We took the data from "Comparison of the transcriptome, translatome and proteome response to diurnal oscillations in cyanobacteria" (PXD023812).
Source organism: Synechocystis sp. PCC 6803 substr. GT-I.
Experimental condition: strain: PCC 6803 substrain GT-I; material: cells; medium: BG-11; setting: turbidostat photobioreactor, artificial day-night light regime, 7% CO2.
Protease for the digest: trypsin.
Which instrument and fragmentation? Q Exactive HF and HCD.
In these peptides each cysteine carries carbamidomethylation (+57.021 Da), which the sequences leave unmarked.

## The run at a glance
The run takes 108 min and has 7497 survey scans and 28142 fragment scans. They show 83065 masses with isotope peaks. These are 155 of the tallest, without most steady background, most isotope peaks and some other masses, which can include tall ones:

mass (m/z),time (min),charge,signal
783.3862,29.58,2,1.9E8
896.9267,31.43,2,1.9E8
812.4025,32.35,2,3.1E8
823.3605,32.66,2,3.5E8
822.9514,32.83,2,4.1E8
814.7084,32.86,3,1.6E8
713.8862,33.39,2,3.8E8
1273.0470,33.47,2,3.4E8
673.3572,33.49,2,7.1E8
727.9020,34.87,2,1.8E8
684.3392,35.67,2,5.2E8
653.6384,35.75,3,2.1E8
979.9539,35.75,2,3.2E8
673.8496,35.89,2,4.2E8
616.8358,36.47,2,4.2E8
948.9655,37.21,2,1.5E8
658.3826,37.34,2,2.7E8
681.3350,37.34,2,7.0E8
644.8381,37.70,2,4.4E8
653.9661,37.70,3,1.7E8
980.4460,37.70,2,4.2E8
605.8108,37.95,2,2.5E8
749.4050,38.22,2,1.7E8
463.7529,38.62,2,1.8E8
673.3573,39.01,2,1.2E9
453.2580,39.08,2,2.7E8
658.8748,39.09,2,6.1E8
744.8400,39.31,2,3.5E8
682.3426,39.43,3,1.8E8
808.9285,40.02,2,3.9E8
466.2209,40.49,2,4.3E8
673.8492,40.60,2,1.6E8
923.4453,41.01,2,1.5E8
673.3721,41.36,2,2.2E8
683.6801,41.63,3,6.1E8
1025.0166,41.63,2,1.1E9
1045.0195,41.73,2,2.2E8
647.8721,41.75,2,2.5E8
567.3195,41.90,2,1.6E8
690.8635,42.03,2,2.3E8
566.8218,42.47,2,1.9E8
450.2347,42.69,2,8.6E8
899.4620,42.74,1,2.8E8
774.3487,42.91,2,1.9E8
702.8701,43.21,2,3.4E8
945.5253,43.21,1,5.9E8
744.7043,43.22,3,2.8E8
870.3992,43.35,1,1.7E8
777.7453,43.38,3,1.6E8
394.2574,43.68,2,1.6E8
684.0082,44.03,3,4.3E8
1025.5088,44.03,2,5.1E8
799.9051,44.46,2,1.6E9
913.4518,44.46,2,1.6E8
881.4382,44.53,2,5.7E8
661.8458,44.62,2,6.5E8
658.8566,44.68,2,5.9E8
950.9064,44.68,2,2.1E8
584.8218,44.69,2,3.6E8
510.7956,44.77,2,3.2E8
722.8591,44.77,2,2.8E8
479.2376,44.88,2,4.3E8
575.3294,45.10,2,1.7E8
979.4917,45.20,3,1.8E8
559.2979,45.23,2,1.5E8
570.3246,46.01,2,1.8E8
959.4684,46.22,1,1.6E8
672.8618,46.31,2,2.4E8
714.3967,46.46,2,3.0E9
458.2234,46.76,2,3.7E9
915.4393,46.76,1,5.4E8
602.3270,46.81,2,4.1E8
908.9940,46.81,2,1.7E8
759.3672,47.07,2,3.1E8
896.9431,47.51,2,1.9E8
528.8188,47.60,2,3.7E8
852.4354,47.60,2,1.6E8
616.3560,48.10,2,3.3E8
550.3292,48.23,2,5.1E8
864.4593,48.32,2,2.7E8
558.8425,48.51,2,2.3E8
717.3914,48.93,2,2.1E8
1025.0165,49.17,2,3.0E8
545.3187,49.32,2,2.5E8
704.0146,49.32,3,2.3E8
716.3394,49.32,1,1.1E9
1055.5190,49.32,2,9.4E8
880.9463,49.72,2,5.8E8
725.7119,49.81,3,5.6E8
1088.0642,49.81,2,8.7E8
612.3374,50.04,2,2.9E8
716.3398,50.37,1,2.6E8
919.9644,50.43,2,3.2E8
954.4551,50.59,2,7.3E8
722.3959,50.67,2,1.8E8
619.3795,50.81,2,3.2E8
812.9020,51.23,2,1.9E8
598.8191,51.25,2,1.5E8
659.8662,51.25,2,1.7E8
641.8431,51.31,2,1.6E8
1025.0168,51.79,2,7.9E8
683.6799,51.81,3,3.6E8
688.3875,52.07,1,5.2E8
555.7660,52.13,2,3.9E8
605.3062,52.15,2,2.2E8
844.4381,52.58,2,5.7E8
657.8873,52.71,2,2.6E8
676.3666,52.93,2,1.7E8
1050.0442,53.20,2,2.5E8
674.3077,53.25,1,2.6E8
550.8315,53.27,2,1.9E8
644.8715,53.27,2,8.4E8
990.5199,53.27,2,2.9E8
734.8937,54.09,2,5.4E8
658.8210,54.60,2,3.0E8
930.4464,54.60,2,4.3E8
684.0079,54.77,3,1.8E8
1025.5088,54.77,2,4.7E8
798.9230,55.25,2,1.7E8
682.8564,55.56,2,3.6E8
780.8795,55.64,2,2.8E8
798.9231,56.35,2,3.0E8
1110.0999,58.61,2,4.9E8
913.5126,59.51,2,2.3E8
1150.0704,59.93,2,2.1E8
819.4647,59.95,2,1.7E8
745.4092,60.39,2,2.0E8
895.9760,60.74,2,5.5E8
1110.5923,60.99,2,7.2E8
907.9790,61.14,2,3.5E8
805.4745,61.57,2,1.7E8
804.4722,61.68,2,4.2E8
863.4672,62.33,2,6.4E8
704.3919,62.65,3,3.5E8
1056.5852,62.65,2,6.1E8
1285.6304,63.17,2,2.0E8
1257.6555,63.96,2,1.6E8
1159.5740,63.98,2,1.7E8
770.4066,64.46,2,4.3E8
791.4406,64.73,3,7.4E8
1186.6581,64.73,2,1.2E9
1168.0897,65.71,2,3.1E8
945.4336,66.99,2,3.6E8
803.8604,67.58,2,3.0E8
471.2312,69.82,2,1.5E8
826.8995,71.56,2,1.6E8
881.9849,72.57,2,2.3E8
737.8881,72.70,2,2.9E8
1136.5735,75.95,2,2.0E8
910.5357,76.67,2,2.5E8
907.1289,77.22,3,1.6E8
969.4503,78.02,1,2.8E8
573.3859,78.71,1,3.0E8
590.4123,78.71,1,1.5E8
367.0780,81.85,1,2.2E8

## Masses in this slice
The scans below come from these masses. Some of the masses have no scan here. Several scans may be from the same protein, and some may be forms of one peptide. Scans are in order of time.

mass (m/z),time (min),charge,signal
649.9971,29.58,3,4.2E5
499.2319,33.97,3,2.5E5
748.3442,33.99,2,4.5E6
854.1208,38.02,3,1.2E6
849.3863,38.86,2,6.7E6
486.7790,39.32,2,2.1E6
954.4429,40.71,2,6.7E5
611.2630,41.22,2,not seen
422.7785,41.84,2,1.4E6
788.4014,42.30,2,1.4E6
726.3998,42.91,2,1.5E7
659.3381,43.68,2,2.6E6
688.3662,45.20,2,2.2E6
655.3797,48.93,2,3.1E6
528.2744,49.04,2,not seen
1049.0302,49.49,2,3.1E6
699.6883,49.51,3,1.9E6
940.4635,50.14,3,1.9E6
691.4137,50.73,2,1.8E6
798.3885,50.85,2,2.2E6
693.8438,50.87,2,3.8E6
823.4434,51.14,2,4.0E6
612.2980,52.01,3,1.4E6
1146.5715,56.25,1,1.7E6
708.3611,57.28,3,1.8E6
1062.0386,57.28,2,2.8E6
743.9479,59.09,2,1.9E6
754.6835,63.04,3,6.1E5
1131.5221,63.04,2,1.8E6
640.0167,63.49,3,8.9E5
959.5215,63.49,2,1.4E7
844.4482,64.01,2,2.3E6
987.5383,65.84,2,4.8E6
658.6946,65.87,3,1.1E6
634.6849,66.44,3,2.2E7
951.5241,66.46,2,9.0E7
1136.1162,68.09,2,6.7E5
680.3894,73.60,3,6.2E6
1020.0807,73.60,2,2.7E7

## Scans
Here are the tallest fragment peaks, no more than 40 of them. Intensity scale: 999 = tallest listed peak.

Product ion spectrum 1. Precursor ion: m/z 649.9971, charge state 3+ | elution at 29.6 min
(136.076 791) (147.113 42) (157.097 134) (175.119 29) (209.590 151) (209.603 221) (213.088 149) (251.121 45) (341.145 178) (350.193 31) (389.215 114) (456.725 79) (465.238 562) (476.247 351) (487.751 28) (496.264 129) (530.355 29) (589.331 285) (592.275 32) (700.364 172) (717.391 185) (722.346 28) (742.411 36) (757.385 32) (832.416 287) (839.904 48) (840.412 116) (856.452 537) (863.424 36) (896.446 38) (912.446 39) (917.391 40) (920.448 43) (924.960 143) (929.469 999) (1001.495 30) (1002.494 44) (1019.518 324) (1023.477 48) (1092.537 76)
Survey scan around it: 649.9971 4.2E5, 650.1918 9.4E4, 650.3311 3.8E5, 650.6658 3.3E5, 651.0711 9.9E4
Matched peaks: Imm-Y (136.076), y1 (147.113), b2 (157.097), internal PD (213.088), internal PDQ (341.145), y7-H2O^2+ (350.193), y4 (389.215), y9-NH3^2+ (456.725), y9^2+ (465.238), y5 (476.247), y6 (589.331), y7-NH3 (700.364), y7 (717.391), b8 (742.411), y8 (832.416), y16^2+ (839.904), b9 (856.452), y17^2+ (896.446), y9-NH3 (912.446), y18^2+ (924.960), y9 (929.469), b10-NH3 (1002.494), b10 (1019.518), y10 (1092.537)
What it could be: {"VGLGTKADNYPDQLSGGQK": "99%"}
From: ABC transporter (slr1735, P73721)

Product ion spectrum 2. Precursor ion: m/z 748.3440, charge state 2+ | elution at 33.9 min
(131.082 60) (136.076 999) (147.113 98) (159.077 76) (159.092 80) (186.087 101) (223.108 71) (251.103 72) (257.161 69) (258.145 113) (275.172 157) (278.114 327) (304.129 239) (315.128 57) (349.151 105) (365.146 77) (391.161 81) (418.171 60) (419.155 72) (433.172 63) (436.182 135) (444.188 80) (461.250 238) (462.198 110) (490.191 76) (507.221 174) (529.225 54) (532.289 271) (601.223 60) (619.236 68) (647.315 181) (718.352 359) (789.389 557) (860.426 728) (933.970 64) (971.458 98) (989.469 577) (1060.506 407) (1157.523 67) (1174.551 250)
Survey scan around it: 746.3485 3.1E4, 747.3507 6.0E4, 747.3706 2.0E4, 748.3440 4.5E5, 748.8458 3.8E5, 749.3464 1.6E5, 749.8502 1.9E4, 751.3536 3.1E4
Matched peaks: a2 (131.082), Imm-Y (136.076), y1 (147.113), b2 (159.077), Imm-W (159.092), internal NA (186.087), internal SY-CO (223.108), internal SY (251.103), y2-H2O (257.161), y2-NH3 (258.145), y2 (275.172), internal YN (278.114), b3-H2O (304.129), internal NAE (315.128), internal YNA (349.151), internal SYN (365.146), b4-H2O (418.171), b4-NH3 (419.155), b4 (436.182), internal ADAW (444.188), y3 (461.250), b5-NH3 (490.191), b5 (507.221), y4 (532.289), b6-NH3 (619.236), y5 (647.315), y6 (718.352), y7 (789.389), y8 (860.426), y9-H2O (971.458), y9 (989.469), y10 (1060.506), y11-NH3 (1157.523), y11 (1174.551)
What it could be: {"ASYNAEAAADAWQK": "99%"}
From: Putative carboxymethylenebutenolidase (sll1298, P73163)

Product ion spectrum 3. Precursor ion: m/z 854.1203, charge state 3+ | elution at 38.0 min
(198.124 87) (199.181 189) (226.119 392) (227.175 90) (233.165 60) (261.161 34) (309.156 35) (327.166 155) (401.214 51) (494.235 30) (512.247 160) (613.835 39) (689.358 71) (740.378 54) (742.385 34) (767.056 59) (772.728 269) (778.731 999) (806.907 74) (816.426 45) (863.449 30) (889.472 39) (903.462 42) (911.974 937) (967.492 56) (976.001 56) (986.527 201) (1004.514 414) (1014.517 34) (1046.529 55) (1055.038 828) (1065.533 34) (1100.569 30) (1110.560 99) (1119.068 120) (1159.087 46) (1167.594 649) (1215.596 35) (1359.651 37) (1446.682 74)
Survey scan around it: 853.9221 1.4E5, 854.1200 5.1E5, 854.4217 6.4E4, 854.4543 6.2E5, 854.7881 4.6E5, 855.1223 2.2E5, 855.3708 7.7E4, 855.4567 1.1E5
Matched peaks: internal PQ-CO (198.124), a2 (199.181), internal PQ (226.119), b2 (227.175), internal PQT-H2O (309.156), internal PQT (327.166), internal PQTGQ (512.247), y12^2+ (613.835), y14^2+ (742.385), y22^3+ (778.731), y15^2+ (806.907), y23^3+ (816.426), y16^2+ (863.449), y17-NH3^2+ (903.462), y17^2+ (911.974), y18-NH3^2+ (967.492), y18^2+ (976.001), y19^2+ (1004.514), y20-NH3^2+ (1046.529), y20^2+ (1055.038), y21-NH3^2+ (1110.560), y21^2+ (1119.068), y22-NH3^2+ (1159.087), y22^2+ (1167.594)
What it could be: {"ILPQTGQPIEQEAGGLSGQPIRDR": "90%"}
From: Dihydroorotate dehydrogenase (quinone) (pyrD, P74782)

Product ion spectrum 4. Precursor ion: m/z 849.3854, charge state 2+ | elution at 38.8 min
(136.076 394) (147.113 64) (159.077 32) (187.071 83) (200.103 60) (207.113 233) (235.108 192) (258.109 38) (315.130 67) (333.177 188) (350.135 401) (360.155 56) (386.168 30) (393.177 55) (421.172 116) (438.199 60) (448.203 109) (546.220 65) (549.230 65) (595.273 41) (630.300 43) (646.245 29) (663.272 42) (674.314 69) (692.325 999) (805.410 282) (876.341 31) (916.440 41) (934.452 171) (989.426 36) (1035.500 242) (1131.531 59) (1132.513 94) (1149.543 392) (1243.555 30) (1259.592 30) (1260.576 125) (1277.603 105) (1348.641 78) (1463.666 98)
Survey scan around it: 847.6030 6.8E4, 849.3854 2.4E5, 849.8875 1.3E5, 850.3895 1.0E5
Matched peaks: Imm-Y (136.076), y1 (147.113), internal AD-CO (159.077), internal AD (187.071), internal AQ (200.103), a2 (207.113), b2 (235.108), internal ADA (258.109), internal DAQ (315.130), y3 (333.177), b3 (350.135), internal PFD (360.155), internal ADAQ (386.168), a4 (393.177), b4 (421.172), y4 (448.203), internal PFDGE (546.220), b5 (549.230), y5 (595.273), y11-H2O^2+ (630.300), b6-NH3 (646.245), b6 (663.272), y6-H2O (674.314), y6 (692.325), y7 (805.410), b8-NH3 (876.341), y8-H2O (916.440), y8 (934.452), b9-NH3 (989.426), y9 (1035.500), y10-H2O (1131.531), y10-NH3 (1132.513), y10 (1149.543), y11-H2O (1259.592), y11-NH3 (1260.576), y11 (1277.603), y12 (1348.641), y13 (1463.666)
What it could be: {"YADAQNTELPFDGEK": "99%"}
From: Leucine--tRNA ligase (leuS, P73274)

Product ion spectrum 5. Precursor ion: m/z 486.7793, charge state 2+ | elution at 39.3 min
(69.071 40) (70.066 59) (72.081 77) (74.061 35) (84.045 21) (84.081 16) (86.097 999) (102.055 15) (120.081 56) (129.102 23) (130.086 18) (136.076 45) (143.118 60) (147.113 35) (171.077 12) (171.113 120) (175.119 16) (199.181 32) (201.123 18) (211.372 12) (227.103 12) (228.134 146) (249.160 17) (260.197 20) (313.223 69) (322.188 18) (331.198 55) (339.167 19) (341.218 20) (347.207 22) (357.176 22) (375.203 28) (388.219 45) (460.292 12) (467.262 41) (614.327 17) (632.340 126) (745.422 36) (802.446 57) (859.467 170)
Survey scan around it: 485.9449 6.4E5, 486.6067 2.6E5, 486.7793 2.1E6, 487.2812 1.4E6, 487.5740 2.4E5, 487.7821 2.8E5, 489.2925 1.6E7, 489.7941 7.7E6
Matched peaks: Imm-P (70.066), Imm-K-NH3 (84.081), Imm-L/I (86.097), Imm-F (120.081), y1-H2O (129.102), y1-NH3 (130.086), a2 (143.118), y1 (147.113), b2 (171.113), b3 (228.134), a4 (313.223), y3 (331.198), internal PGPS (339.167), b4 (341.218), internal GGLF (375.203), y4 (388.219), y5-H2O (467.262), y6-H2O (614.327), y6 (632.340), y7 (745.422), y8 (802.446), y9 (859.467)
What it could be: {"IGGLFPGPSK": "99%"}
From: Magnesium-protoporphyrin O-methyltransferase (chlM, Q55467)

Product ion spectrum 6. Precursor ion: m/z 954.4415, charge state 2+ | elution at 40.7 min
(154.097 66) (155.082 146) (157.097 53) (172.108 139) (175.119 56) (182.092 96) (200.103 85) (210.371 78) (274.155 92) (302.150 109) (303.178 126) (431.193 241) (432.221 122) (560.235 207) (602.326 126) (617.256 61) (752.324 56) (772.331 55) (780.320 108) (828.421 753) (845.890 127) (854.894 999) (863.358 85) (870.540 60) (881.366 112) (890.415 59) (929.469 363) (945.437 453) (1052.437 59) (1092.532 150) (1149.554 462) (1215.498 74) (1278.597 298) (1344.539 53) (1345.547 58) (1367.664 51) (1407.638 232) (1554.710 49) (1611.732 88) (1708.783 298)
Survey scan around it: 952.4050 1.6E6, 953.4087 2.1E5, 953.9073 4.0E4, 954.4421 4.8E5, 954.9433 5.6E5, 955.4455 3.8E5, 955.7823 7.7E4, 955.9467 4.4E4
Matched peaks: internal PG (155.082), a2 (172.108), y1 (175.119), b2-H2O (182.092), b2 (200.103), internal PGF (302.150), y3 (303.178), internal PGFE (431.193), y4 (432.221), internal PGFEE (560.235), y6 (602.326), internal PGFEEG (617.256), y8 (828.421), y16-H2O^2+ (845.890), y16^2+ (854.894), y17^2+ (890.415), y9 (929.469), precursor-H2O^2+ (945.437), y10 (1092.532), y11 (1149.554), y12 (1278.597), y13 (1407.638), y14 (1554.710), y15 (1611.732), y16 (1708.783)
What it could be: {"QAPGFEEGYTPEGIEAGR": "99%"}
From: Putative carboxymethylenebutenolidase (sll1298, P73163)

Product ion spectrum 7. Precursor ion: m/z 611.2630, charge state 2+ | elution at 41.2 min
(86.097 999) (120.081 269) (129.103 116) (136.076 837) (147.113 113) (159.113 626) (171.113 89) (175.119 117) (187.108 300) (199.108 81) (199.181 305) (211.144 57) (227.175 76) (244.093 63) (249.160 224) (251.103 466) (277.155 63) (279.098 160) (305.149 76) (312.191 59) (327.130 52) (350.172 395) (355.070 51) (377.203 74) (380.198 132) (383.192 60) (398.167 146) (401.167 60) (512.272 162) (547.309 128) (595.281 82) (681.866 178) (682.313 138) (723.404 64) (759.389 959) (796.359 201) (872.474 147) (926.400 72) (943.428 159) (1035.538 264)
Matched peaks: Imm-F (120.081), Imm-Y (136.076), y1 (175.119), a2 (251.103), b2 (279.098), a3 (398.167), y5 (595.281), y6 (682.313), y7 (796.359), y8-NH3 (926.400), y8 (943.428)
What it could be: {"DYFNSTGFDR": "99%"}
From: Magnesium-protoporphyrin O-methyltransferase (chlM, Q55467)

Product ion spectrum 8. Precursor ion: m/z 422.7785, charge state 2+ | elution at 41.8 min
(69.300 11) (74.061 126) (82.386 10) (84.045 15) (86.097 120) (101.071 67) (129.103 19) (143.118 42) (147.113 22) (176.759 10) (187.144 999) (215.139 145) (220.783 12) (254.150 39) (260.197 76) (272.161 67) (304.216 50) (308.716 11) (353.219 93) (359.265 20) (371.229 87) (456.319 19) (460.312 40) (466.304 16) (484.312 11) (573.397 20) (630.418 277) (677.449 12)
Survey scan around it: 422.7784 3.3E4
Matched peaks: a1 (74.061), Imm-L/I (86.097), y1-H2O (129.103), y1 (147.113), a2 (187.144), b2 (215.139), b3-H2O (254.150), y2 (260.197), b3 (272.161), y3 (359.265), internal GLTV (371.229), y4 (460.312), y5 (573.397), y6 (630.418)
What it could be: {"TLGLTVLK": "99%"}
From: Magnesium-protoporphyrin O-methyltransferase (chlM, Q55467)

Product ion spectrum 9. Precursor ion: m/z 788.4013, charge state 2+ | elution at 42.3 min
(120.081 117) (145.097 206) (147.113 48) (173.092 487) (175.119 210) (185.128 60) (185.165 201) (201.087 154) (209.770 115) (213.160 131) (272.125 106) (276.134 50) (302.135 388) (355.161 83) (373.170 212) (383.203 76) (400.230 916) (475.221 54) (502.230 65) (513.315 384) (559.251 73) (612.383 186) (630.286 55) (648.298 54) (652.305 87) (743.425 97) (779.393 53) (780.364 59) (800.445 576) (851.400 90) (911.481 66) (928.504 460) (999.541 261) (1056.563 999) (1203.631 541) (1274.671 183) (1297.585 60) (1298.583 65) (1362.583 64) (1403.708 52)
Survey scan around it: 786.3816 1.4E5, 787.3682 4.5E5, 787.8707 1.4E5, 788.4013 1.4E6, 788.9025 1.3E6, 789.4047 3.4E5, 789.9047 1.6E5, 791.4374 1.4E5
Matched peaks: Imm-F (120.081), a2 (145.097), b2 (173.092), y1 (175.119), internal VL-CO (185.165), internal AE (201.087), internal VL (213.160), internal AEA (272.125), internal AFG (276.134), b3 (302.135), b4-H2O (355.161), b4 (373.170), y3-NH3 (383.203), y3 (400.230), b5-H2O (502.230), y4 (513.315), b6-H2O (559.251), y5 (612.383), b7-H2O (630.286), b7 (648.298), y6 (743.425), precursor-H2O^2+ (779.393), y7 (800.445), y8-NH3 (911.481), y8 (928.504), y9 (999.541), y10 (1056.563), y11 (1203.631), y12 (1274.671), y13 (1403.708)
What it could be: {"TAEAFGAQGMVLPQR": "99%"}
From: Uncharacterized tRNA/rRNA methyltransferase slr0955 (slr0955, P74328)

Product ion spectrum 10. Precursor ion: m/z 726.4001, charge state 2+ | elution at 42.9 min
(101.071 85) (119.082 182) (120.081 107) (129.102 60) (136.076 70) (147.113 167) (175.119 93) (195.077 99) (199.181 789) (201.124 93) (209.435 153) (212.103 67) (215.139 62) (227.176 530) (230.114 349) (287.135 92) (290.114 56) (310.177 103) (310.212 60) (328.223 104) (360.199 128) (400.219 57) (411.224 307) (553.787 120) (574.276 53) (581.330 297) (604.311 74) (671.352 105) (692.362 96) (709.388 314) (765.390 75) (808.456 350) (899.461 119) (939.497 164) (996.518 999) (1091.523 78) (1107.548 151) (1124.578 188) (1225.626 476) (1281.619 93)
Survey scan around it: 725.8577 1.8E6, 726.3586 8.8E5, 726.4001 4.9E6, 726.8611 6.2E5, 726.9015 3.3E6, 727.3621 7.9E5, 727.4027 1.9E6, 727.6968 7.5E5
Matched peaks: Imm-Q (101.071), y1-H2O (129.102), Imm-Y (136.076), y1 (147.113), a2 (199.181), internal TQ-H2O (212.103), internal LT (215.139), b2 (227.176), internal TQ (230.114), internal TQG (287.135), y2 (310.177), b3-H2O (310.212), b3 (328.223), internal LTQG (400.219), y3 (411.224), y10-H2O^2+ (553.787), y5 (581.330), y11-H2O^2+ (604.311), y6-NH3 (692.362), y6 (709.388), y7 (808.456), y8 (939.497), y9 (996.518), y10-NH3 (1107.548), y10 (1124.578), y11 (1225.626)
What it could be: {"LLTQGMVQGITYK": "99%"}
From: Leucine--tRNA ligase (leuS, P73274)

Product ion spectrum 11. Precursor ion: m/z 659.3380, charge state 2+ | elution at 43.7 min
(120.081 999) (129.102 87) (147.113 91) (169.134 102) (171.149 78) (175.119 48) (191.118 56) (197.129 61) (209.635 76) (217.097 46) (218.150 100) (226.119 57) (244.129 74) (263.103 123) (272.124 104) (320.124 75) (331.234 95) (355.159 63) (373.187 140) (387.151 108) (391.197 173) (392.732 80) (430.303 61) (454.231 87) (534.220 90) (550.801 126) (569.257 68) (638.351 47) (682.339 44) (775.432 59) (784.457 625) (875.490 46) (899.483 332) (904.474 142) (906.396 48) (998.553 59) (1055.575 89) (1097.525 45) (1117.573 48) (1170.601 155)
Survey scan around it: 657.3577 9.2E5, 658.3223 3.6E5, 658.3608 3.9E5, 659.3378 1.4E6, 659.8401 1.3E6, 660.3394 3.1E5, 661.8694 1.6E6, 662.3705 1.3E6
Matched peaks: Imm-F (120.081), y1-H2O (129.102), y1 (147.113), y2 (218.150), internal PQ (226.119), b2 (263.103), internal N[+0.9840]GV (272.124), b3 (320.124), y3 (331.234), internal PQE (355.159), internal N[+0.9840]GVD (387.151), y7^2+ (392.732), y4 (430.303), internal PQEV (454.231), b5 (534.220), internal PQEVLA (638.351), y7 (784.457), y8 (899.483), y9 (998.553), y10 (1055.575), y11 (1170.601)
What it could be: {"FN[+0.9840]GVDPQEVLAK": "99%"}
From: Leucine--tRNA ligase (leuS, P73274)

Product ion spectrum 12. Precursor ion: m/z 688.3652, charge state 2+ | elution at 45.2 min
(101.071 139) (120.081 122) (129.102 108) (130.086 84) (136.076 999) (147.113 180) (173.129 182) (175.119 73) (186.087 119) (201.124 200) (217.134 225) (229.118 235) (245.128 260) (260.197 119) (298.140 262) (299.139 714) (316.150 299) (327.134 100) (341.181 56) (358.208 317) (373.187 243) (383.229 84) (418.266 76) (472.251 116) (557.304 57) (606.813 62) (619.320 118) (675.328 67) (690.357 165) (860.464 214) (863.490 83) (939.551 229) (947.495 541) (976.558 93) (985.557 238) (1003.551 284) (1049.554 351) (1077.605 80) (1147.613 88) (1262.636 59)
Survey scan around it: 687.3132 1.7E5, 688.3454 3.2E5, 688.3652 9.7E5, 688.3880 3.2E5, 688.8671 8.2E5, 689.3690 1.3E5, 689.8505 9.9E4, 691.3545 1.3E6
Matched peaks: Imm-F (120.081), y1-H2O (129.102), y1-NH3 (130.086), y1 (147.113), a2 (201.124), b2 (229.118), b3-H2O (298.140), b3 (316.150), y3-NH3 (341.181), y3 (358.208), y4 (472.251), y5 (619.320), y6 (690.357), y8 (860.464), y9 (947.495), y11 (1147.613), y12 (1262.636)
What it could be: {"LN[+0.9840]SISGLAFNPNK": "99%"}
From: Slr2004 protein (slr2004, P73837)

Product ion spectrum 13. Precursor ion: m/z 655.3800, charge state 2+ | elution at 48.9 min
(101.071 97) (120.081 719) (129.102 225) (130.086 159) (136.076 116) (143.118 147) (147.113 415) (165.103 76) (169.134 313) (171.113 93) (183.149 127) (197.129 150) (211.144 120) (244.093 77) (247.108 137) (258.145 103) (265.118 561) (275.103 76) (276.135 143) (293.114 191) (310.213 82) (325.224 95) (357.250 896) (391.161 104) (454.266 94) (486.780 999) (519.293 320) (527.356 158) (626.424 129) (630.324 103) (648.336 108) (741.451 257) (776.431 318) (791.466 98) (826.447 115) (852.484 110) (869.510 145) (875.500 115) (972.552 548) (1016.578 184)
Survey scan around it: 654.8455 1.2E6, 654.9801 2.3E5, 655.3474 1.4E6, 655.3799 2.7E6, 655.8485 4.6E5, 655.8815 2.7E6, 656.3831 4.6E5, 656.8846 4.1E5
Matched peaks: Imm-Q (101.071), Imm-F (120.081), y1-H2O (129.102), y1-NH3 (130.086), y1 (147.113), internal IP-CO (183.149), a2 (197.129), internal IP (211.144), y2-NH3 (258.145), internal FQ (276.135), a3 (310.213), internal PVK (325.224), internal PVKE (454.266), y8^2+ (486.780), y4 (519.293), y5-H2O (630.324), y5 (648.336), y6 (776.431), b7 (791.466), y7 (875.500), y8 (972.552)
What it could be: {"[-17.0265]-QLIPVKEPFQK": "99%"}
From: Leucine--tRNA ligase (leuS, P73274)
Probably co-isolated: EYFQDVGIPIK [z=2] - b2 (293.114), y3 (357.250), y5 (527.356), y6 (626.424), y7 (741.451), y8 (869.510), y9 (1016.578)

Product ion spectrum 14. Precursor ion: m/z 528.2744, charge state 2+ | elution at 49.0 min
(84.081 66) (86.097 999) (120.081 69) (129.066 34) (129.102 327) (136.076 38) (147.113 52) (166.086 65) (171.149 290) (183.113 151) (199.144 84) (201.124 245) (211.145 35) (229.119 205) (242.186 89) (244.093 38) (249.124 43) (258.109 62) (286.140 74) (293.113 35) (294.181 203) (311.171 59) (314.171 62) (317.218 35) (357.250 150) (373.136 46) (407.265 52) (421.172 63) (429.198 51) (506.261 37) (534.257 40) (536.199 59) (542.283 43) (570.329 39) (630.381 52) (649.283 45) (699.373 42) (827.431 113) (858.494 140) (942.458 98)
Matched peaks: Imm-K-NH3 (84.081), Imm-L/I (86.097), Imm-F (120.081), internal GA (129.066), Imm-Y (136.076), y1 (166.086), a2 (201.124), b2 (229.119), internal LK (242.186), internal DGA (244.093), internal GAE (258.109), b3 (286.140), internal EY (293.113), y2 (294.181), internal DGAE (373.136), y3 (407.265), internal GAEY (421.172), y4 (570.329), b6 (649.283), y5 (699.373), y7 (827.431), y8 (942.458)
What it could be: {"LDGAEYLKF": "99%"}
From: Glucose dehydrogenase (gdh, P73684)
Probably co-isolated: VVDLAEIVAK [z=2] - y1 (147.113), b2 (199.144), b3 (314.171), y3 (317.218), y6 (630.381), y8 (858.494)

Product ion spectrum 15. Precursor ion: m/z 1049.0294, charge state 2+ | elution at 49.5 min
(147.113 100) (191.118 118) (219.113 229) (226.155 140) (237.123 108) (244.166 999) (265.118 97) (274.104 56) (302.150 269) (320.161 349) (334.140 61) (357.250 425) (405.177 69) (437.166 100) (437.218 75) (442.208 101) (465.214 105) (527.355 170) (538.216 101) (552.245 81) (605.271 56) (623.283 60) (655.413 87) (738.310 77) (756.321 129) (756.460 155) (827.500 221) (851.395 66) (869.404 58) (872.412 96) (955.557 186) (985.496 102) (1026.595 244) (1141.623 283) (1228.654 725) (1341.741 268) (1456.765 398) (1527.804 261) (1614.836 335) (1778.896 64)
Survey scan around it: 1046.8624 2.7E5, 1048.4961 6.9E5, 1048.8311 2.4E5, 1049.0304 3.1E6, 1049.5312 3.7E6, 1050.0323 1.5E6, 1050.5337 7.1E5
Matched peaks: y1 (147.113), a2 (191.118), b2 (219.113), y2-H2O (226.155), internal TY-CO (237.123), y2 (244.166), internal TY (265.118), internal SAD (274.104), b3-H2O (302.150), b3 (320.161), y3 (357.250), internal YSAD (437.166), b4-H2O (465.214), y5 (527.355), b5-H2O (552.245), b6-H2O (623.283), y6 (655.413), b7-H2O (738.310), b7 (756.321), y7 (756.460), y8 (827.500), b8-H2O (851.395), b8 (869.404), y9 (955.557), y10 (1026.595), y11 (1141.623), y12 (1228.654), y13 (1341.741), y14 (1456.765), y15 (1527.804), y16 (1614.836)
What it could be: {"AFTYSADLSDAQATQGIIPK": "99%"}
From: Glucose dehydrogenase (gdh, P73684)

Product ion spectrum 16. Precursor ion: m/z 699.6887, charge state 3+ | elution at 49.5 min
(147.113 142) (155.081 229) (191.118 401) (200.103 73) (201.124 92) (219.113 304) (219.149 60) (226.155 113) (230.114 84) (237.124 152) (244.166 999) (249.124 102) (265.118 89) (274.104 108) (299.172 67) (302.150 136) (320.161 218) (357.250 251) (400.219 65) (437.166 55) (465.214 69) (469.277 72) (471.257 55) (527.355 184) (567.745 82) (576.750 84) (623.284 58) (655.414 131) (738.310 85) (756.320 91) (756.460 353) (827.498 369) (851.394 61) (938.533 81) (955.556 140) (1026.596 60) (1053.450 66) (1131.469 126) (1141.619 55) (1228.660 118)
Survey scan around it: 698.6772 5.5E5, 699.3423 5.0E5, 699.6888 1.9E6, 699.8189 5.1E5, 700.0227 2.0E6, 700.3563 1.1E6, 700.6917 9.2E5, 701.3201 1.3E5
Same neutral mass as scan 15, at another charge and at about the same time. The peaks in common include that scan's y5, y6, y7, y8, y9, y10, y11 and y12.
Matched peaks: y1 (147.113), a2 (191.118), internal AQ (200.103), internal LS (201.124), b2 (219.113), y2-H2O (226.155), internal TQ (230.114), internal TY-CO (237.124), y2 (244.166), internal FT (249.124), internal TY (265.118), internal SAD (274.104), internal QGI (299.172), b3-H2O (302.150), b3 (320.161), y3 (357.250), internal TQGI (400.219), internal YSAD (437.166), b4-H2O (465.214), y9-H2O^2+ (469.277), y5 (527.355), b6-H2O (623.284), y6 (655.414), b7-H2O (738.310), b7 (756.320), y7 (756.460), y8 (827.498), b8-H2O (851.394), y9-NH3 (938.533), y9 (955.556), y10 (1026.596), b10-H2O (1053.450), y11 (1141.619), y12 (1228.660)
What it could be: {"AFTYSADLSDAQATQGIIPK": "99%"}
From: Glucose dehydrogenase (gdh, P73684)

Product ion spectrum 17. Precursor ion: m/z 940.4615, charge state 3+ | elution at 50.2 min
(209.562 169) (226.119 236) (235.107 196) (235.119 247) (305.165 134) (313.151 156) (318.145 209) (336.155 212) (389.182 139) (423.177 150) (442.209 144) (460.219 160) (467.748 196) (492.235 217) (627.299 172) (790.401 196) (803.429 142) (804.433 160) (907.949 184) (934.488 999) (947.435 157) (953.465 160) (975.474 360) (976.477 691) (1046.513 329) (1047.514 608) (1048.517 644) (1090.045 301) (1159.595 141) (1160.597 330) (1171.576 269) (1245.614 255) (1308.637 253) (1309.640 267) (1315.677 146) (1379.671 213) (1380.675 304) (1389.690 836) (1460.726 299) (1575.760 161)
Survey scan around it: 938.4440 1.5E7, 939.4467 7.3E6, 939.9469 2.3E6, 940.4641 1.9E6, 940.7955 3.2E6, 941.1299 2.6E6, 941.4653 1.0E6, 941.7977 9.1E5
Matched peaks: b3-H2O (226.119), b4-H2O (313.151), b5-H2O (460.219), y8^2+ (467.748), internal PHWA (492.235), y5 (627.299), y8 (934.488), y9-NH3 (1046.513), y21^2+ (1090.045), y22^2+ (1171.576), y13 (1389.690), y14 (1460.726)
What it could be: {"ATASFYGAGIPHWAPGTAEPPITYTDK": "60%"}
From: Putative carboxymethylenebutenolidase (sll1298, P73163), if the peptide is right

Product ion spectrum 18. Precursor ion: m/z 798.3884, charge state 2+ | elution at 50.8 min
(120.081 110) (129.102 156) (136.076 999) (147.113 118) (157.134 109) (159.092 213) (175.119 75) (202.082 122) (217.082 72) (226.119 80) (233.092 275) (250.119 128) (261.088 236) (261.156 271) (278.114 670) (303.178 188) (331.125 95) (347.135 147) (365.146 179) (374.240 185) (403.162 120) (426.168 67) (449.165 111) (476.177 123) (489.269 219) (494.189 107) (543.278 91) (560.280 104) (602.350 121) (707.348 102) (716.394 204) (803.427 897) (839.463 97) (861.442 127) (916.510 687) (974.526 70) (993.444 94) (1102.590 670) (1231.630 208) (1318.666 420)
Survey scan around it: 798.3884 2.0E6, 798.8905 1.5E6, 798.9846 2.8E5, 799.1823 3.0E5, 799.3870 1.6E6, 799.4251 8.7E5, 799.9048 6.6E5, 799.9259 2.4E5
Matched peaks: y1-H2O (129.102), Imm-Y (136.076), y1 (147.113), Imm-W (159.092), internal NS (202.082), internal SE (217.082), a2 (250.119), b2-NH3 (261.088), y2 (261.156), b2 (278.114), internal NSE (331.125), b3-H2O (347.135), b3 (365.146), y3 (374.240), internal SEW (403.162), b4-H2O (476.177), y4 (489.269), b4 (494.189), y5 (602.350), y6 (716.394), y7 (803.427), y8 (916.510), y9 (1102.590), y10 (1231.630), y11 (1318.666)
What it could be: {"YNSEWLSNLDLNK": "99%"}
From: Tyrosine--tRNA ligase (tyrS, P73141)

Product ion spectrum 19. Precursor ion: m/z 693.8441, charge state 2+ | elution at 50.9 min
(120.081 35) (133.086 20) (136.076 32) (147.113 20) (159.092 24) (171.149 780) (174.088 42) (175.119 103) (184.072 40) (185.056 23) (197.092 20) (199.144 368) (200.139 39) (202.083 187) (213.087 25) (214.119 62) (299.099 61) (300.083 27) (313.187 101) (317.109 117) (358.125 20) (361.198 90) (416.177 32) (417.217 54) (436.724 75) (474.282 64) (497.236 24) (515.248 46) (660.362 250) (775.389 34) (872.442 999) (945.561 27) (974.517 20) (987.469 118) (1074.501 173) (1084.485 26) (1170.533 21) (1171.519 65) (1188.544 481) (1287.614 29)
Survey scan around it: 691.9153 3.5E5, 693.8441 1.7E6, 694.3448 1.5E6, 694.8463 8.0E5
Matched peaks: Imm-W (159.092), a2 (171.149), internal NS-CO (174.088), y1 (175.119), internal NS-H2O (184.072), b2 (199.144), internal NS (202.083), internal DP (213.087), internal VN (214.119), internal NSD-H2O (299.099), b3 (313.187), internal NSD (317.109), y2 (361.198), internal VNSD (416.177), y6^2+ (436.724), y3 (474.282), b5-H2O (497.236), b5 (515.248), y4 (660.362), y5 (775.389), y6 (872.442), y7 (987.469), y8 (1074.501), y9-H2O (1170.533), y9-NH3 (1171.519), y9 (1188.544), y10 (1287.614)
What it could be: {"VVNSDPDWLWR": "99%"}
From: Tyrosine--tRNA ligase (tyrS, P73141)

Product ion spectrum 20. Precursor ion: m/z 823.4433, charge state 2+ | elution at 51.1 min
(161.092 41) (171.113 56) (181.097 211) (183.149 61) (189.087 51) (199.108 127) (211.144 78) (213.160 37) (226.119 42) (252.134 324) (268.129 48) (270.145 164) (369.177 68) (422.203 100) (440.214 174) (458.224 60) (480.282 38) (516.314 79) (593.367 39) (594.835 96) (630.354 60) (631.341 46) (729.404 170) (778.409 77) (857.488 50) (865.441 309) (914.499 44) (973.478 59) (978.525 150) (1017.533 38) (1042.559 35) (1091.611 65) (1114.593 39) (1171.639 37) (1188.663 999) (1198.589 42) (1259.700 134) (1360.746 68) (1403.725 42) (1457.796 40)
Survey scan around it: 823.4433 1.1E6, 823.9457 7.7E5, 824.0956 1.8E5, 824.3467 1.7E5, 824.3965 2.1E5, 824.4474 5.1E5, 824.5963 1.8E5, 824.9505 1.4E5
Matched peaks: a2 (161.092), internal PT-CO (171.113), internal PT-H2O (181.097), internal PL-CO (183.149), b2 (189.087), internal PT (199.108), internal PL (211.144), internal PTA-H2O (252.134), b3-H2O (268.129), internal PTA (270.145), b4-H2O (369.177), b5-H2O (440.214), b5 (458.224), internal PTAPL (480.282), y4 (516.314), internal PTAPLI (593.367), y10^2+ (594.835), y11^2+ (630.354), y5 (631.341), y13^2+ (729.404), y6 (778.409), y7 (865.441), y8 (978.525), y9 (1091.611), y10-NH3 (1171.639), y10 (1188.663), y11 (1259.700), y12 (1360.746), y13 (1457.796)
What it could be: {"TSPTAPLISFDQLQK": "99%"}
From: ABC transporter (slr1735, P73721)

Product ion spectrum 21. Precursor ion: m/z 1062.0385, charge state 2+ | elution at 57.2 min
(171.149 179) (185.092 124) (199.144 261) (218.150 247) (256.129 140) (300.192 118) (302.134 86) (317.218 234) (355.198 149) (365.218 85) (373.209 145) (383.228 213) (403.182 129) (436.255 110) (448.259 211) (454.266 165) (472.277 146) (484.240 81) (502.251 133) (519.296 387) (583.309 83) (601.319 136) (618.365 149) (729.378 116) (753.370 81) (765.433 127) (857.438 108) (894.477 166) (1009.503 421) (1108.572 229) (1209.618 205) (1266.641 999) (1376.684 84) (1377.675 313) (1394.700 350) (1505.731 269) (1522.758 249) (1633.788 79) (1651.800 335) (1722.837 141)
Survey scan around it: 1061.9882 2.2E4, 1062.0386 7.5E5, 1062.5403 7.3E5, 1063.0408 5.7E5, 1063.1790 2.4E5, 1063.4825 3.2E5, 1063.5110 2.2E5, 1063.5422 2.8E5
Matched peaks: a2 (171.149), b2 (199.144), y2 (218.150), b3 (300.192), internal TAE (302.134), y3 (317.218), internal VTTA (373.209), b4-H2O (383.228), internal TTAE (403.182), y4 (448.259), b5-H2O (454.266), b5 (472.277), y5 (519.296), b6-H2O (583.309), b6 (601.319), y6 (618.365), b7 (729.378), y14-NH3^2+ (753.370), y7 (765.433), b8 (857.438), y8 (894.477), y9 (1009.503), y10 (1108.572), y11 (1209.618), y12 (1266.641), y13-H2O (1376.684), y13-NH3 (1377.675), y13 (1394.700), y14 (1522.758), y15-H2O (1633.788), y15 (1651.800), y16 (1722.837)
What it could be: {"VVTTAEQQGTVDEFVAMVAK": "99%"}
From: Leucine--tRNA ligase (leuS, P73274)

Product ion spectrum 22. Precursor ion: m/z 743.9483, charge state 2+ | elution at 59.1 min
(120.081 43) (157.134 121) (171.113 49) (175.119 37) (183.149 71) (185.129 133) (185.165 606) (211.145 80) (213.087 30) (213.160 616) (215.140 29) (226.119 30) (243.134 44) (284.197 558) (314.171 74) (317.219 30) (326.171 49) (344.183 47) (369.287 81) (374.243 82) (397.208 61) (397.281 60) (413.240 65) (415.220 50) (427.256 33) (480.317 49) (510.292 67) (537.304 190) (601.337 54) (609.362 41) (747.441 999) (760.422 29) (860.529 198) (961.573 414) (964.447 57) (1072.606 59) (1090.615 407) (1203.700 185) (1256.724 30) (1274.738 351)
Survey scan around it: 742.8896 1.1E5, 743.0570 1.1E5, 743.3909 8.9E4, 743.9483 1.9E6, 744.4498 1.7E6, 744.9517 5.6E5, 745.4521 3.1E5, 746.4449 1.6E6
Matched peaks: internal AL-CO (157.134), internal VA (171.113), internal LP-CO (183.149), internal AL (185.129), a2 (185.165), internal LP (211.145), b2 (213.160), internal TL (215.140), internal LE (243.134), b3 (284.197), internal ALE (314.171), y3 (317.219), internal LET-H2O (326.171), internal LET (344.183), a4 (369.287), y4 (374.243), b4 (397.281), internal VALE (413.240), internal ALET (415.220), y5 (537.304), internal PIYGGL (601.337), b6-H2O (609.362), y7 (747.441), y8 (860.529), y9 (961.573), y10-H2O (1072.606), y10 (1090.615), y11 (1203.700), y12-H2O (1256.724), y12 (1274.738)
What it could be: {"LVALETLPIYGGLK": "99%"}
From: Sll1138 protein (sll1138, P73470)

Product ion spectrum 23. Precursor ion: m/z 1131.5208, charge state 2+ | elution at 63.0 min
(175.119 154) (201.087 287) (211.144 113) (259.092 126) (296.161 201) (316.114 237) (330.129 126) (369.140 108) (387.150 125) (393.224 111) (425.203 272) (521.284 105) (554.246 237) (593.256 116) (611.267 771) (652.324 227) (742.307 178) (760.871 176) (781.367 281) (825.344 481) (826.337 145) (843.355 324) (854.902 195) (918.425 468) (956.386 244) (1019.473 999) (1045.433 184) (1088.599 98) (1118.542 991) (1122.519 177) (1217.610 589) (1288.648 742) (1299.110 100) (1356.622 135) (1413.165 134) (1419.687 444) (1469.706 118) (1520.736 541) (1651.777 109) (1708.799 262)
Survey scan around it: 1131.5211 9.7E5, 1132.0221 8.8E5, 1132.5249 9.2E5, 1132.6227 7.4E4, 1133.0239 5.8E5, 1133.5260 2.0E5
Matched peaks: y1 (175.119), internal AE (201.087), internal EE (259.092), b3 (296.161), internal EEG (316.114), internal AEE (330.129), internal AEEG (387.150), y3 (393.224), b4 (425.203), y4 (521.284), b5 (554.246), b6-H2O (593.256), b6 (611.267), y5 (652.324), b7 (742.307), y13^2+ (760.871), y6 (781.367), b8-H2O (825.344), b8-NH3 (826.337), b8 (843.355), y15^2+ (854.902), y7 (918.425), b9-H2O (956.386), y8 (1019.473), b10 (1045.433), y9 (1118.542), precursor-H2O^2+ (1122.519), y10 (1217.610), y11 (1288.648), y12 (1419.687), y13 (1520.736), y14 (1651.777), y15 (1708.799)
What it could be: {"[-17.0265]-QLAEEGMTMAVVTHEMQFAR": "99%"}
From: ABC transporter (slr1735, P73721)

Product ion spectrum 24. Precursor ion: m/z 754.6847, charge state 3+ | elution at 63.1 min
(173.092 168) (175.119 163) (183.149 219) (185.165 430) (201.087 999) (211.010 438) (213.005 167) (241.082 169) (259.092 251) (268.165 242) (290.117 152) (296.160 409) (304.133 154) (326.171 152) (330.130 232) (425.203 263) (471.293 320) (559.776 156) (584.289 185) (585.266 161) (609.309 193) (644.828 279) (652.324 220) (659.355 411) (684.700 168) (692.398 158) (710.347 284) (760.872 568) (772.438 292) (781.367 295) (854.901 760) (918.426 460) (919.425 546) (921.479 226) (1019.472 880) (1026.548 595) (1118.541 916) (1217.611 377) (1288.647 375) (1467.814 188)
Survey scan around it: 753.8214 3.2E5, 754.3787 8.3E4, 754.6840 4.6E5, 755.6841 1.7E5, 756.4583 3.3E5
Same neutral mass as scan 23, in a different charge state and at about the same time. The peaks in common include that scan's y6, y7, y8, y9, y10, y11, y13^2+ and y15^2+.
Matched peaks: internal AE-CO (173.092), y1 (175.119), internal AE (201.087), internal EE-H2O (241.082), internal EE (259.092), a3 (268.165), internal GMT (290.117), b3 (296.160), internal TMA (304.133), internal AEE (330.130), b4 (425.203), y9^2+ (559.776), y10^2+ (609.309), y11^2+ (644.828), y5 (652.324), y12^2+ (710.347), y13^2+ (760.872), y6 (781.367), y15^2+ (854.901), y7 (918.426), y16^2+ (919.425), y8 (1019.472), y9 (1118.541), y10 (1217.611), y11 (1288.647)
What it could be: {"[-17.0265]-QLAEEGMTMAVVTHEMQFAR": "99%"}
From: ABC transporter (slr1735, P73721)

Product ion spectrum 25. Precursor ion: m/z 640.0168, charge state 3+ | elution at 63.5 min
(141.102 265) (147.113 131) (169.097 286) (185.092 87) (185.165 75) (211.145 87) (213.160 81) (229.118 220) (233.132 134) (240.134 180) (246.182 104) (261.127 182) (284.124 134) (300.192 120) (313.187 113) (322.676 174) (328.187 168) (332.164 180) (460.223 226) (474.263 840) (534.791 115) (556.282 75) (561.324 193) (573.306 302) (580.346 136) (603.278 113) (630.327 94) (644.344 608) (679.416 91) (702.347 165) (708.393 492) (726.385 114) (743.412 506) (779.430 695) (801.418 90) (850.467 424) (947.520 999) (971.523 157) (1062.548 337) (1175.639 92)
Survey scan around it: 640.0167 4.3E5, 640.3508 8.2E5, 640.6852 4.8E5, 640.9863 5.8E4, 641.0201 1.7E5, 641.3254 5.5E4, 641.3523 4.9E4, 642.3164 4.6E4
Matched peaks: internal PA-CO (141.102), y1 (147.113), internal PA (169.097), internal VL-CO (185.165), internal VL (213.160), internal LD (229.118), a2 (233.132), internal PAA (240.134), y2 (246.182), b2 (261.127), internal DPA (284.124), internal LAQ (313.187), internal VLD (328.187), b3 (332.164), b4 (460.223), y9^2+ (474.263), b5-NH3 (556.282), y5 (561.324), b5 (573.306), b6-CH4SO (580.346), internal PAAFSE (603.278), b6 (644.344), b7-CH4SO (679.416), y6 (708.393), b7-NH3 (726.385), b7 (743.412), y7 (779.430), y8 (850.467), y9 (947.520), b9 (971.523), y10 (1062.548), y11 (1175.639)
What it could be: {"M[+15.9949]LAQLAVLDPAAFSEVVK": "99%"}
From: Large ribosomal subunit protein bL20 (rplT, P48957)

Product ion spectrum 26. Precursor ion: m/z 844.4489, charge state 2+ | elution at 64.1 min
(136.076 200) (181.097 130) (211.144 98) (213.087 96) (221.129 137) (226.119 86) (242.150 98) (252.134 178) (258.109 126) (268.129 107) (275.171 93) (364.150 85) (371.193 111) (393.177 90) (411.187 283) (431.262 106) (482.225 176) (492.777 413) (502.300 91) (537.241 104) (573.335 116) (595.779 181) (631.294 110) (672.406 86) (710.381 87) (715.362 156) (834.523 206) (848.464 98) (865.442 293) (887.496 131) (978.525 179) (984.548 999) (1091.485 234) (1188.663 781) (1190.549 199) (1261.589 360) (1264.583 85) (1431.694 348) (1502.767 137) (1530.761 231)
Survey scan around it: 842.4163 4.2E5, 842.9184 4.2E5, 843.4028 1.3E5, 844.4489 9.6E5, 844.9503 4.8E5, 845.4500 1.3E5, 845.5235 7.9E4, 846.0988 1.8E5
Against scan 20, this peptide measures about 42.01 Da heavier. Shared peaks include that scan's y7, y8 and y10.
Matched peaks: b2-H2O (213.087), y2 (275.171), b4-H2O (411.187), b5-H2O (482.225), y7 (865.442), y8 (978.525), y10 (1188.663)
What it could be: {"[+42.0106]-TSPTAPLISFDQLQK": "90%"}
From: ABC transporter (slr1735, P73721)

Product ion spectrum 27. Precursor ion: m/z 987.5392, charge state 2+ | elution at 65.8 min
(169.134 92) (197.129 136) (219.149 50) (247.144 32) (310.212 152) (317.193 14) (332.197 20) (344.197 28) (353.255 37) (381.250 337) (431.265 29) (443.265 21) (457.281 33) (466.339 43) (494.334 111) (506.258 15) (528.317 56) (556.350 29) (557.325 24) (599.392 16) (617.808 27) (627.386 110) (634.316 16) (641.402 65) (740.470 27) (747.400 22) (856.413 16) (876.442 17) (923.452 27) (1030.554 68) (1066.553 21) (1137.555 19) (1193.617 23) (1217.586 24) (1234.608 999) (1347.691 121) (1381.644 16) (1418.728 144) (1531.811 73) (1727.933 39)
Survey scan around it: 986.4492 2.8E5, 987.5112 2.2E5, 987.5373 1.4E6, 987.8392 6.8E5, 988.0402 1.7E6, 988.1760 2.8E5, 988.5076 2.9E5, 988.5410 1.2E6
Matched peaks: internal VP-CO (169.134), internal VP (197.129), a2 (219.149), b2 (247.144), internal PVL (310.212), y3 (317.193), b3 (344.197), internal PVLA (381.250), b4 (443.265), internal PVLAI (494.334), b5 (556.350), a6 (599.392), y11^2+ (617.808), b6 (627.386), y6 (634.316), b7 (740.470), y7 (747.400), y8 (876.442), y10 (1137.555), y11-NH3 (1217.586), y11 (1234.608), y12 (1347.691), y13 (1418.728), y14 (1531.811), y16 (1727.933)
What it could be: {"FVPVLAIPNFELSTEAAR": "99%"}
From: Homoserine kinase (thrB, P73646)

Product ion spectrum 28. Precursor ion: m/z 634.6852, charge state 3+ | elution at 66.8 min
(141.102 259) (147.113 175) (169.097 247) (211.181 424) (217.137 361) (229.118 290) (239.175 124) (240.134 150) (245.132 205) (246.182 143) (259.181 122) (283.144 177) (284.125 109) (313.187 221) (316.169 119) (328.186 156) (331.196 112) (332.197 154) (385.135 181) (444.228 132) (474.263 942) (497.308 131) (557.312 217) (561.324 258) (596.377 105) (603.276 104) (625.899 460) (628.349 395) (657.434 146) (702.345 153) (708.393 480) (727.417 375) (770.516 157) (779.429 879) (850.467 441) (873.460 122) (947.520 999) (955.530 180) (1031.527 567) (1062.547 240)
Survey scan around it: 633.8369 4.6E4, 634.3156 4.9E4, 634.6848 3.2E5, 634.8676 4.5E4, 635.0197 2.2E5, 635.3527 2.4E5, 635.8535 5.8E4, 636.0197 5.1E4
Relative to scan 25, this peptide measures about 15.99 Da lighter. The peaks in common include scan 25's y2, y5, y6, y7, y8, y9, y9^2+ and y10. Shifted by that mass: that scan's b2 to 245.132, b3 to 316.169, b4 to 444.228, b5 to 557.312, b6 to 628.349.
Matched peaks: internal PA-CO (141.102), y1 (147.113), internal PA (169.097), a2 (217.137), internal LD (229.118), internal PAA (240.134), b2 (245.132), y2 (246.182), internal DPA (284.125), internal LAQ (313.187), b3 (316.169), internal VLD (328.186), b4 (444.228), y9^2+ (474.263), b5 (557.312), y5 (561.324), internal PAAFSE (603.276), b6 (628.349), y6 (708.393), b7 (727.417), y7 (779.429), y8 (850.467), y9 (947.520), b9 (955.530), y10 (1062.547)
What it could be: {"MLAQLAVLDPAAFSEVVK": "99%"}
From: Large ribosomal subunit protein bL20 (rplT, P48957)

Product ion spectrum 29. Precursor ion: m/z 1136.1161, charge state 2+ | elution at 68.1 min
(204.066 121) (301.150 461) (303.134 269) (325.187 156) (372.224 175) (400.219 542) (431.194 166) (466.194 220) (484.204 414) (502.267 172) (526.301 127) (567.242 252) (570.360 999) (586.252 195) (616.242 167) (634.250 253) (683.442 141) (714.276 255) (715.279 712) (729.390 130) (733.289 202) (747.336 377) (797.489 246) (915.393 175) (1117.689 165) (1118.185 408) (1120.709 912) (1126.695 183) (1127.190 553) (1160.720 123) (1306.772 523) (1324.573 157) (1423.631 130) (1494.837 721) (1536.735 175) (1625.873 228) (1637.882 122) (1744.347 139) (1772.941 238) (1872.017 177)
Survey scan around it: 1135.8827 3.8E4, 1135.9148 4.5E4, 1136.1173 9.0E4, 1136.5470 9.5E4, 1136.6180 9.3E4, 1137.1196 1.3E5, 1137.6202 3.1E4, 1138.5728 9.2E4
Matched peaks: b3 (301.150), internal NLP (325.187), a4 (372.224), b4 (400.219), y5 (570.360), y6 (683.442), y7 (797.489), y10 (1120.709), y12 (1306.772), y14 (1494.837), y15 (1625.873), y16 (1772.941), y17 (1872.017)
What it could be: {"VSNVVFMGMGEPLLNLPQVVK": "99%"}
From: Probable dual-specificity RNA methyltransferase RlmN (rlmN, Q55880)

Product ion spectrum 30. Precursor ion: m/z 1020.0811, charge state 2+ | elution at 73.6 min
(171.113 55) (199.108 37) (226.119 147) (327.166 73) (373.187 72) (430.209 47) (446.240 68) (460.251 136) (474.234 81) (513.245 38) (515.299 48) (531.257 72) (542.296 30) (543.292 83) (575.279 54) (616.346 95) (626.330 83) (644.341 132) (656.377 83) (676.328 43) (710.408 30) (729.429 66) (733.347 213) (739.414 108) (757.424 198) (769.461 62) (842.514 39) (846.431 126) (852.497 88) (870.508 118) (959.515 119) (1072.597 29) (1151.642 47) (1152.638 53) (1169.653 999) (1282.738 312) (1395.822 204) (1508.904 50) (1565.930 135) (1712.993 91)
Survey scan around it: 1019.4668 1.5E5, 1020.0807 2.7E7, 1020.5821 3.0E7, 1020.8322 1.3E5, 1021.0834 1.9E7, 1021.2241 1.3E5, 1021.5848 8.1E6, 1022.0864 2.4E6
Matched peaks: a2 (171.113), b2 (199.108), internal PQ (226.119), b3 (327.166), internal PQF (373.187), internal PQFG (430.209), a4 (446.240), y4 (460.251), b4 (474.234), b5-H2O (513.245), b5 (531.257), internal PQFGL (543.292), y5 (575.279), a6 (616.346), b6-H2O (626.330), b6 (644.341), internal PQFGLL (656.377), y6 (676.328), a7 (729.429), y7 (733.347), b7-H2O (739.414), b7 (757.424), a8 (842.514), y8 (846.431), b8-H2O (852.497), b8 (870.508), y9 (959.515), y10 (1072.597), y11-H2O (1151.642), y11-H2O M+1 (1152.638), y11 (1169.653), y12 (1282.738), y13 (1395.822), y14 (1508.904), y15 (1565.930), y16 (1712.993)
What it could be: {"TPQFGLLLPILLGTDGQQK": "99%"}
From: Tyrosine--tRNA ligase (tyrS, P73141)

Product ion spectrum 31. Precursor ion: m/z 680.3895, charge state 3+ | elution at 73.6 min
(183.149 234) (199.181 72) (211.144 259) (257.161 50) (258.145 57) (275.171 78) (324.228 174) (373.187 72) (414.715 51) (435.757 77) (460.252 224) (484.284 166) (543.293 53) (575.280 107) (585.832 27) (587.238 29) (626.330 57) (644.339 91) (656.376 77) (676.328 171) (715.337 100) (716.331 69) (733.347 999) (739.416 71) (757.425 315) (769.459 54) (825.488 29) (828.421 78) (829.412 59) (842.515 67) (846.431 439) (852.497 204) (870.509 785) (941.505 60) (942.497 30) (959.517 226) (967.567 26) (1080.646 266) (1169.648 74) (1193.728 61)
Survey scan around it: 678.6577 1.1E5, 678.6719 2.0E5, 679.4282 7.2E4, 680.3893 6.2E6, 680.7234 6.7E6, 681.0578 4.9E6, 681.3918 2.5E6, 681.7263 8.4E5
Same neutral mass as scan 30, in a different charge state and at about the same time. Recurring here: scan 30's b8, y4, y5, y6, y7, y8, y9 and y11.
Matched peaks: internal LP-CO (183.149), internal LP (211.144), y2-H2O (257.161), y2-NH3 (258.145), y2 (275.171), internal LLP (324.228), internal PQF (373.187), y8-H2O^2+ (414.715), y4 (460.252), internal PQFGL (543.293), y5 (575.280), b6-H2O (626.330), b6 (644.339), internal PQFGLL (656.376), y6 (676.328), y7-H2O (715.337), y7 (733.347), b7-H2O (739.416), b7 (757.425), y8-H2O (828.421), y8-NH3 (829.412), a8 (842.515), y8 (846.431), b8-H2O (852.497), b8 (870.509), y9-H2O (941.505), y9-NH3 (942.497), y9 (959.517), b9 (967.567), b10 (1080.646), y11 (1169.648), b11 (1193.728)
What it could be: {"TPQFGLLLPILLGTDGQQK": "99%"}
From: Tyrosine--tRNA ligase (tyrS, P73141)

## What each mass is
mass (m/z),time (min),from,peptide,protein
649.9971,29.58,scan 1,VGLGTKADNYPDQLSGGQK,ABC transporter (P73721)
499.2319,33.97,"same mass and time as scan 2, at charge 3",ASYNAEAAADAWQK,sll1298
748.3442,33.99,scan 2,ASYNAEAAADAWQK,sll1298
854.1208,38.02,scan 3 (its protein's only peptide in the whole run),ILPQTGQPIEQEAGGLSGQPIRDR,pyrD (rests on one peptide)
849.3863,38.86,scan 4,YADAQNTELPFDGEK,leuS
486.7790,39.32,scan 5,IGGLFPGPSK,chlM
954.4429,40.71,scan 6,QAPGFEEGYTPEGIEAGR,sll1298
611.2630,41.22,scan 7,DYFNSTGFDR,chlM
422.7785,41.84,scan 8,TLGLTVLK,chlM
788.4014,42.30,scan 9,TAEAFGAQGMVLPQR,slr0955
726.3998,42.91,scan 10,LLTQGMVQGITYK,leuS
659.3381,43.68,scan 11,FN[+0.9840]GVDPQEVLAK,leuS
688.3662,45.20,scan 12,LN[+0.9840]SISGLAFNPNK,Slr2004 protein (P73837)
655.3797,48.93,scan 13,[-17.0265]-QLIPVKEPFQK,leuS
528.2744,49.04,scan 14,LDGAEYLKF,gdh
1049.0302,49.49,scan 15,AFTYSADLSDAQATQGIIPK,gdh
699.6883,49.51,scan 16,AFTYSADLSDAQATQGIIPK,gdh
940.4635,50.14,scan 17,ATASFYGAGIPHWAPGTAEPPITYTDK (uncertain),"sll1298, if the peptide is right"
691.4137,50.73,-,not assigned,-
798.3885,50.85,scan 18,YNSEWLSNLDLNK,tyrS
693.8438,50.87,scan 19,VVNSDPDWLWR,tyrS
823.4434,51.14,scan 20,TSPTAPLISFDQLQK,ABC transporter (P73721)
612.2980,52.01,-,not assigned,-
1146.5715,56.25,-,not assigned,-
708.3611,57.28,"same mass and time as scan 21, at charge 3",VVTTAEQQGTVDEFVAMVAK,leuS
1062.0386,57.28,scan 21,VVTTAEQQGTVDEFVAMVAK,leuS
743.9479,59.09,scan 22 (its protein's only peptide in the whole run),LVALETLPIYGGLK,Sll1138 protein (P73470) (rests on one peptide)
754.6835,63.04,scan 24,[-17.0265]-QLAEEGMTMAVVTHEMQFAR,ABC transporter (P73721)
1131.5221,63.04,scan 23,[-17.0265]-QLAEEGMTMAVVTHEMQFAR,ABC transporter (P73721)
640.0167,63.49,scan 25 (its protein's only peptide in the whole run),M[+15.9949]LAQLAVLDPAAFSEVVK,rplT (rests on one peptide)
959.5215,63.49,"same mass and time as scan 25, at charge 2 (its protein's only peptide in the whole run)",M[+15.9949]LAQLAVLDPAAFSEVVK,rplT (rests on one peptide)
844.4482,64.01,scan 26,[+42.0106]-TSPTAPLISFDQLQK,ABC transporter (P73721)
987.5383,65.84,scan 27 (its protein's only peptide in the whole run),FVPVLAIPNFELSTEAAR,thrB (rests on one peptide)
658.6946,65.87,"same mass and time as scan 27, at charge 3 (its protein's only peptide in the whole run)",FVPVLAIPNFELSTEAAR,thrB (rests on one peptide)
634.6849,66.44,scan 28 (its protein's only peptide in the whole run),MLAQLAVLDPAAFSEVVK,rplT (rests on one peptide)
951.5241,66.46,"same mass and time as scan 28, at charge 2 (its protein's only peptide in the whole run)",MLAQLAVLDPAAFSEVVK,rplT (rests on one peptide)
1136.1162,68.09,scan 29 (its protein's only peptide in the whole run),VSNVVFMGMGEPLLNLPQVVK,rlmN (rests on one peptide)
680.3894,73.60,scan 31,TPQFGLLLPILLGTDGQQK,tyrS
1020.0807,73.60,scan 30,TPQFGLLLPILLGTDGQQK,tyrS

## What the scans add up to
- Scans 1, 20, 23, 24 and 26: 3 peptides of ABC transporter (slr1735, P73721). These scans cover residues 2-16, 134-152 and 191-210 of its 252 residues.
- Scans 2 and 6: 2 peptides of Putative carboxymethylenebutenolidase (sll1298, P73163). These scans cover residues 71-88 and 223-236 of its 246 residues. Scan 17 may belong here too.
- Scans 4, 10, 11, 13 and 21: 5 peptides of Leucine--tRNA ligase (leuS, P73274). These scans cover residues 271-290, 510-524, 559-582 and 628-639 of its 869 residues.
- Scans 5, 7 and 8: 3 peptides of Magnesium-protoporphyrin O-methyltransferase (chlM, Q55467). These scans cover residues 14-23, 168-175 and 177-186 of its 230 residues.
- Scans 14, 15 and 16: 2 peptides of Glucose dehydrogenase (gdh, P73684). These scans cover residues 57-76 and 240-248 of its 248 residues.
- Scans 18, 19, 30 and 31: 3 peptides of Tyrosine--tRNA ligase (tyrS, P73141). These scans cover residues 2-12, 131-143 and 218-236 of its 404 residues.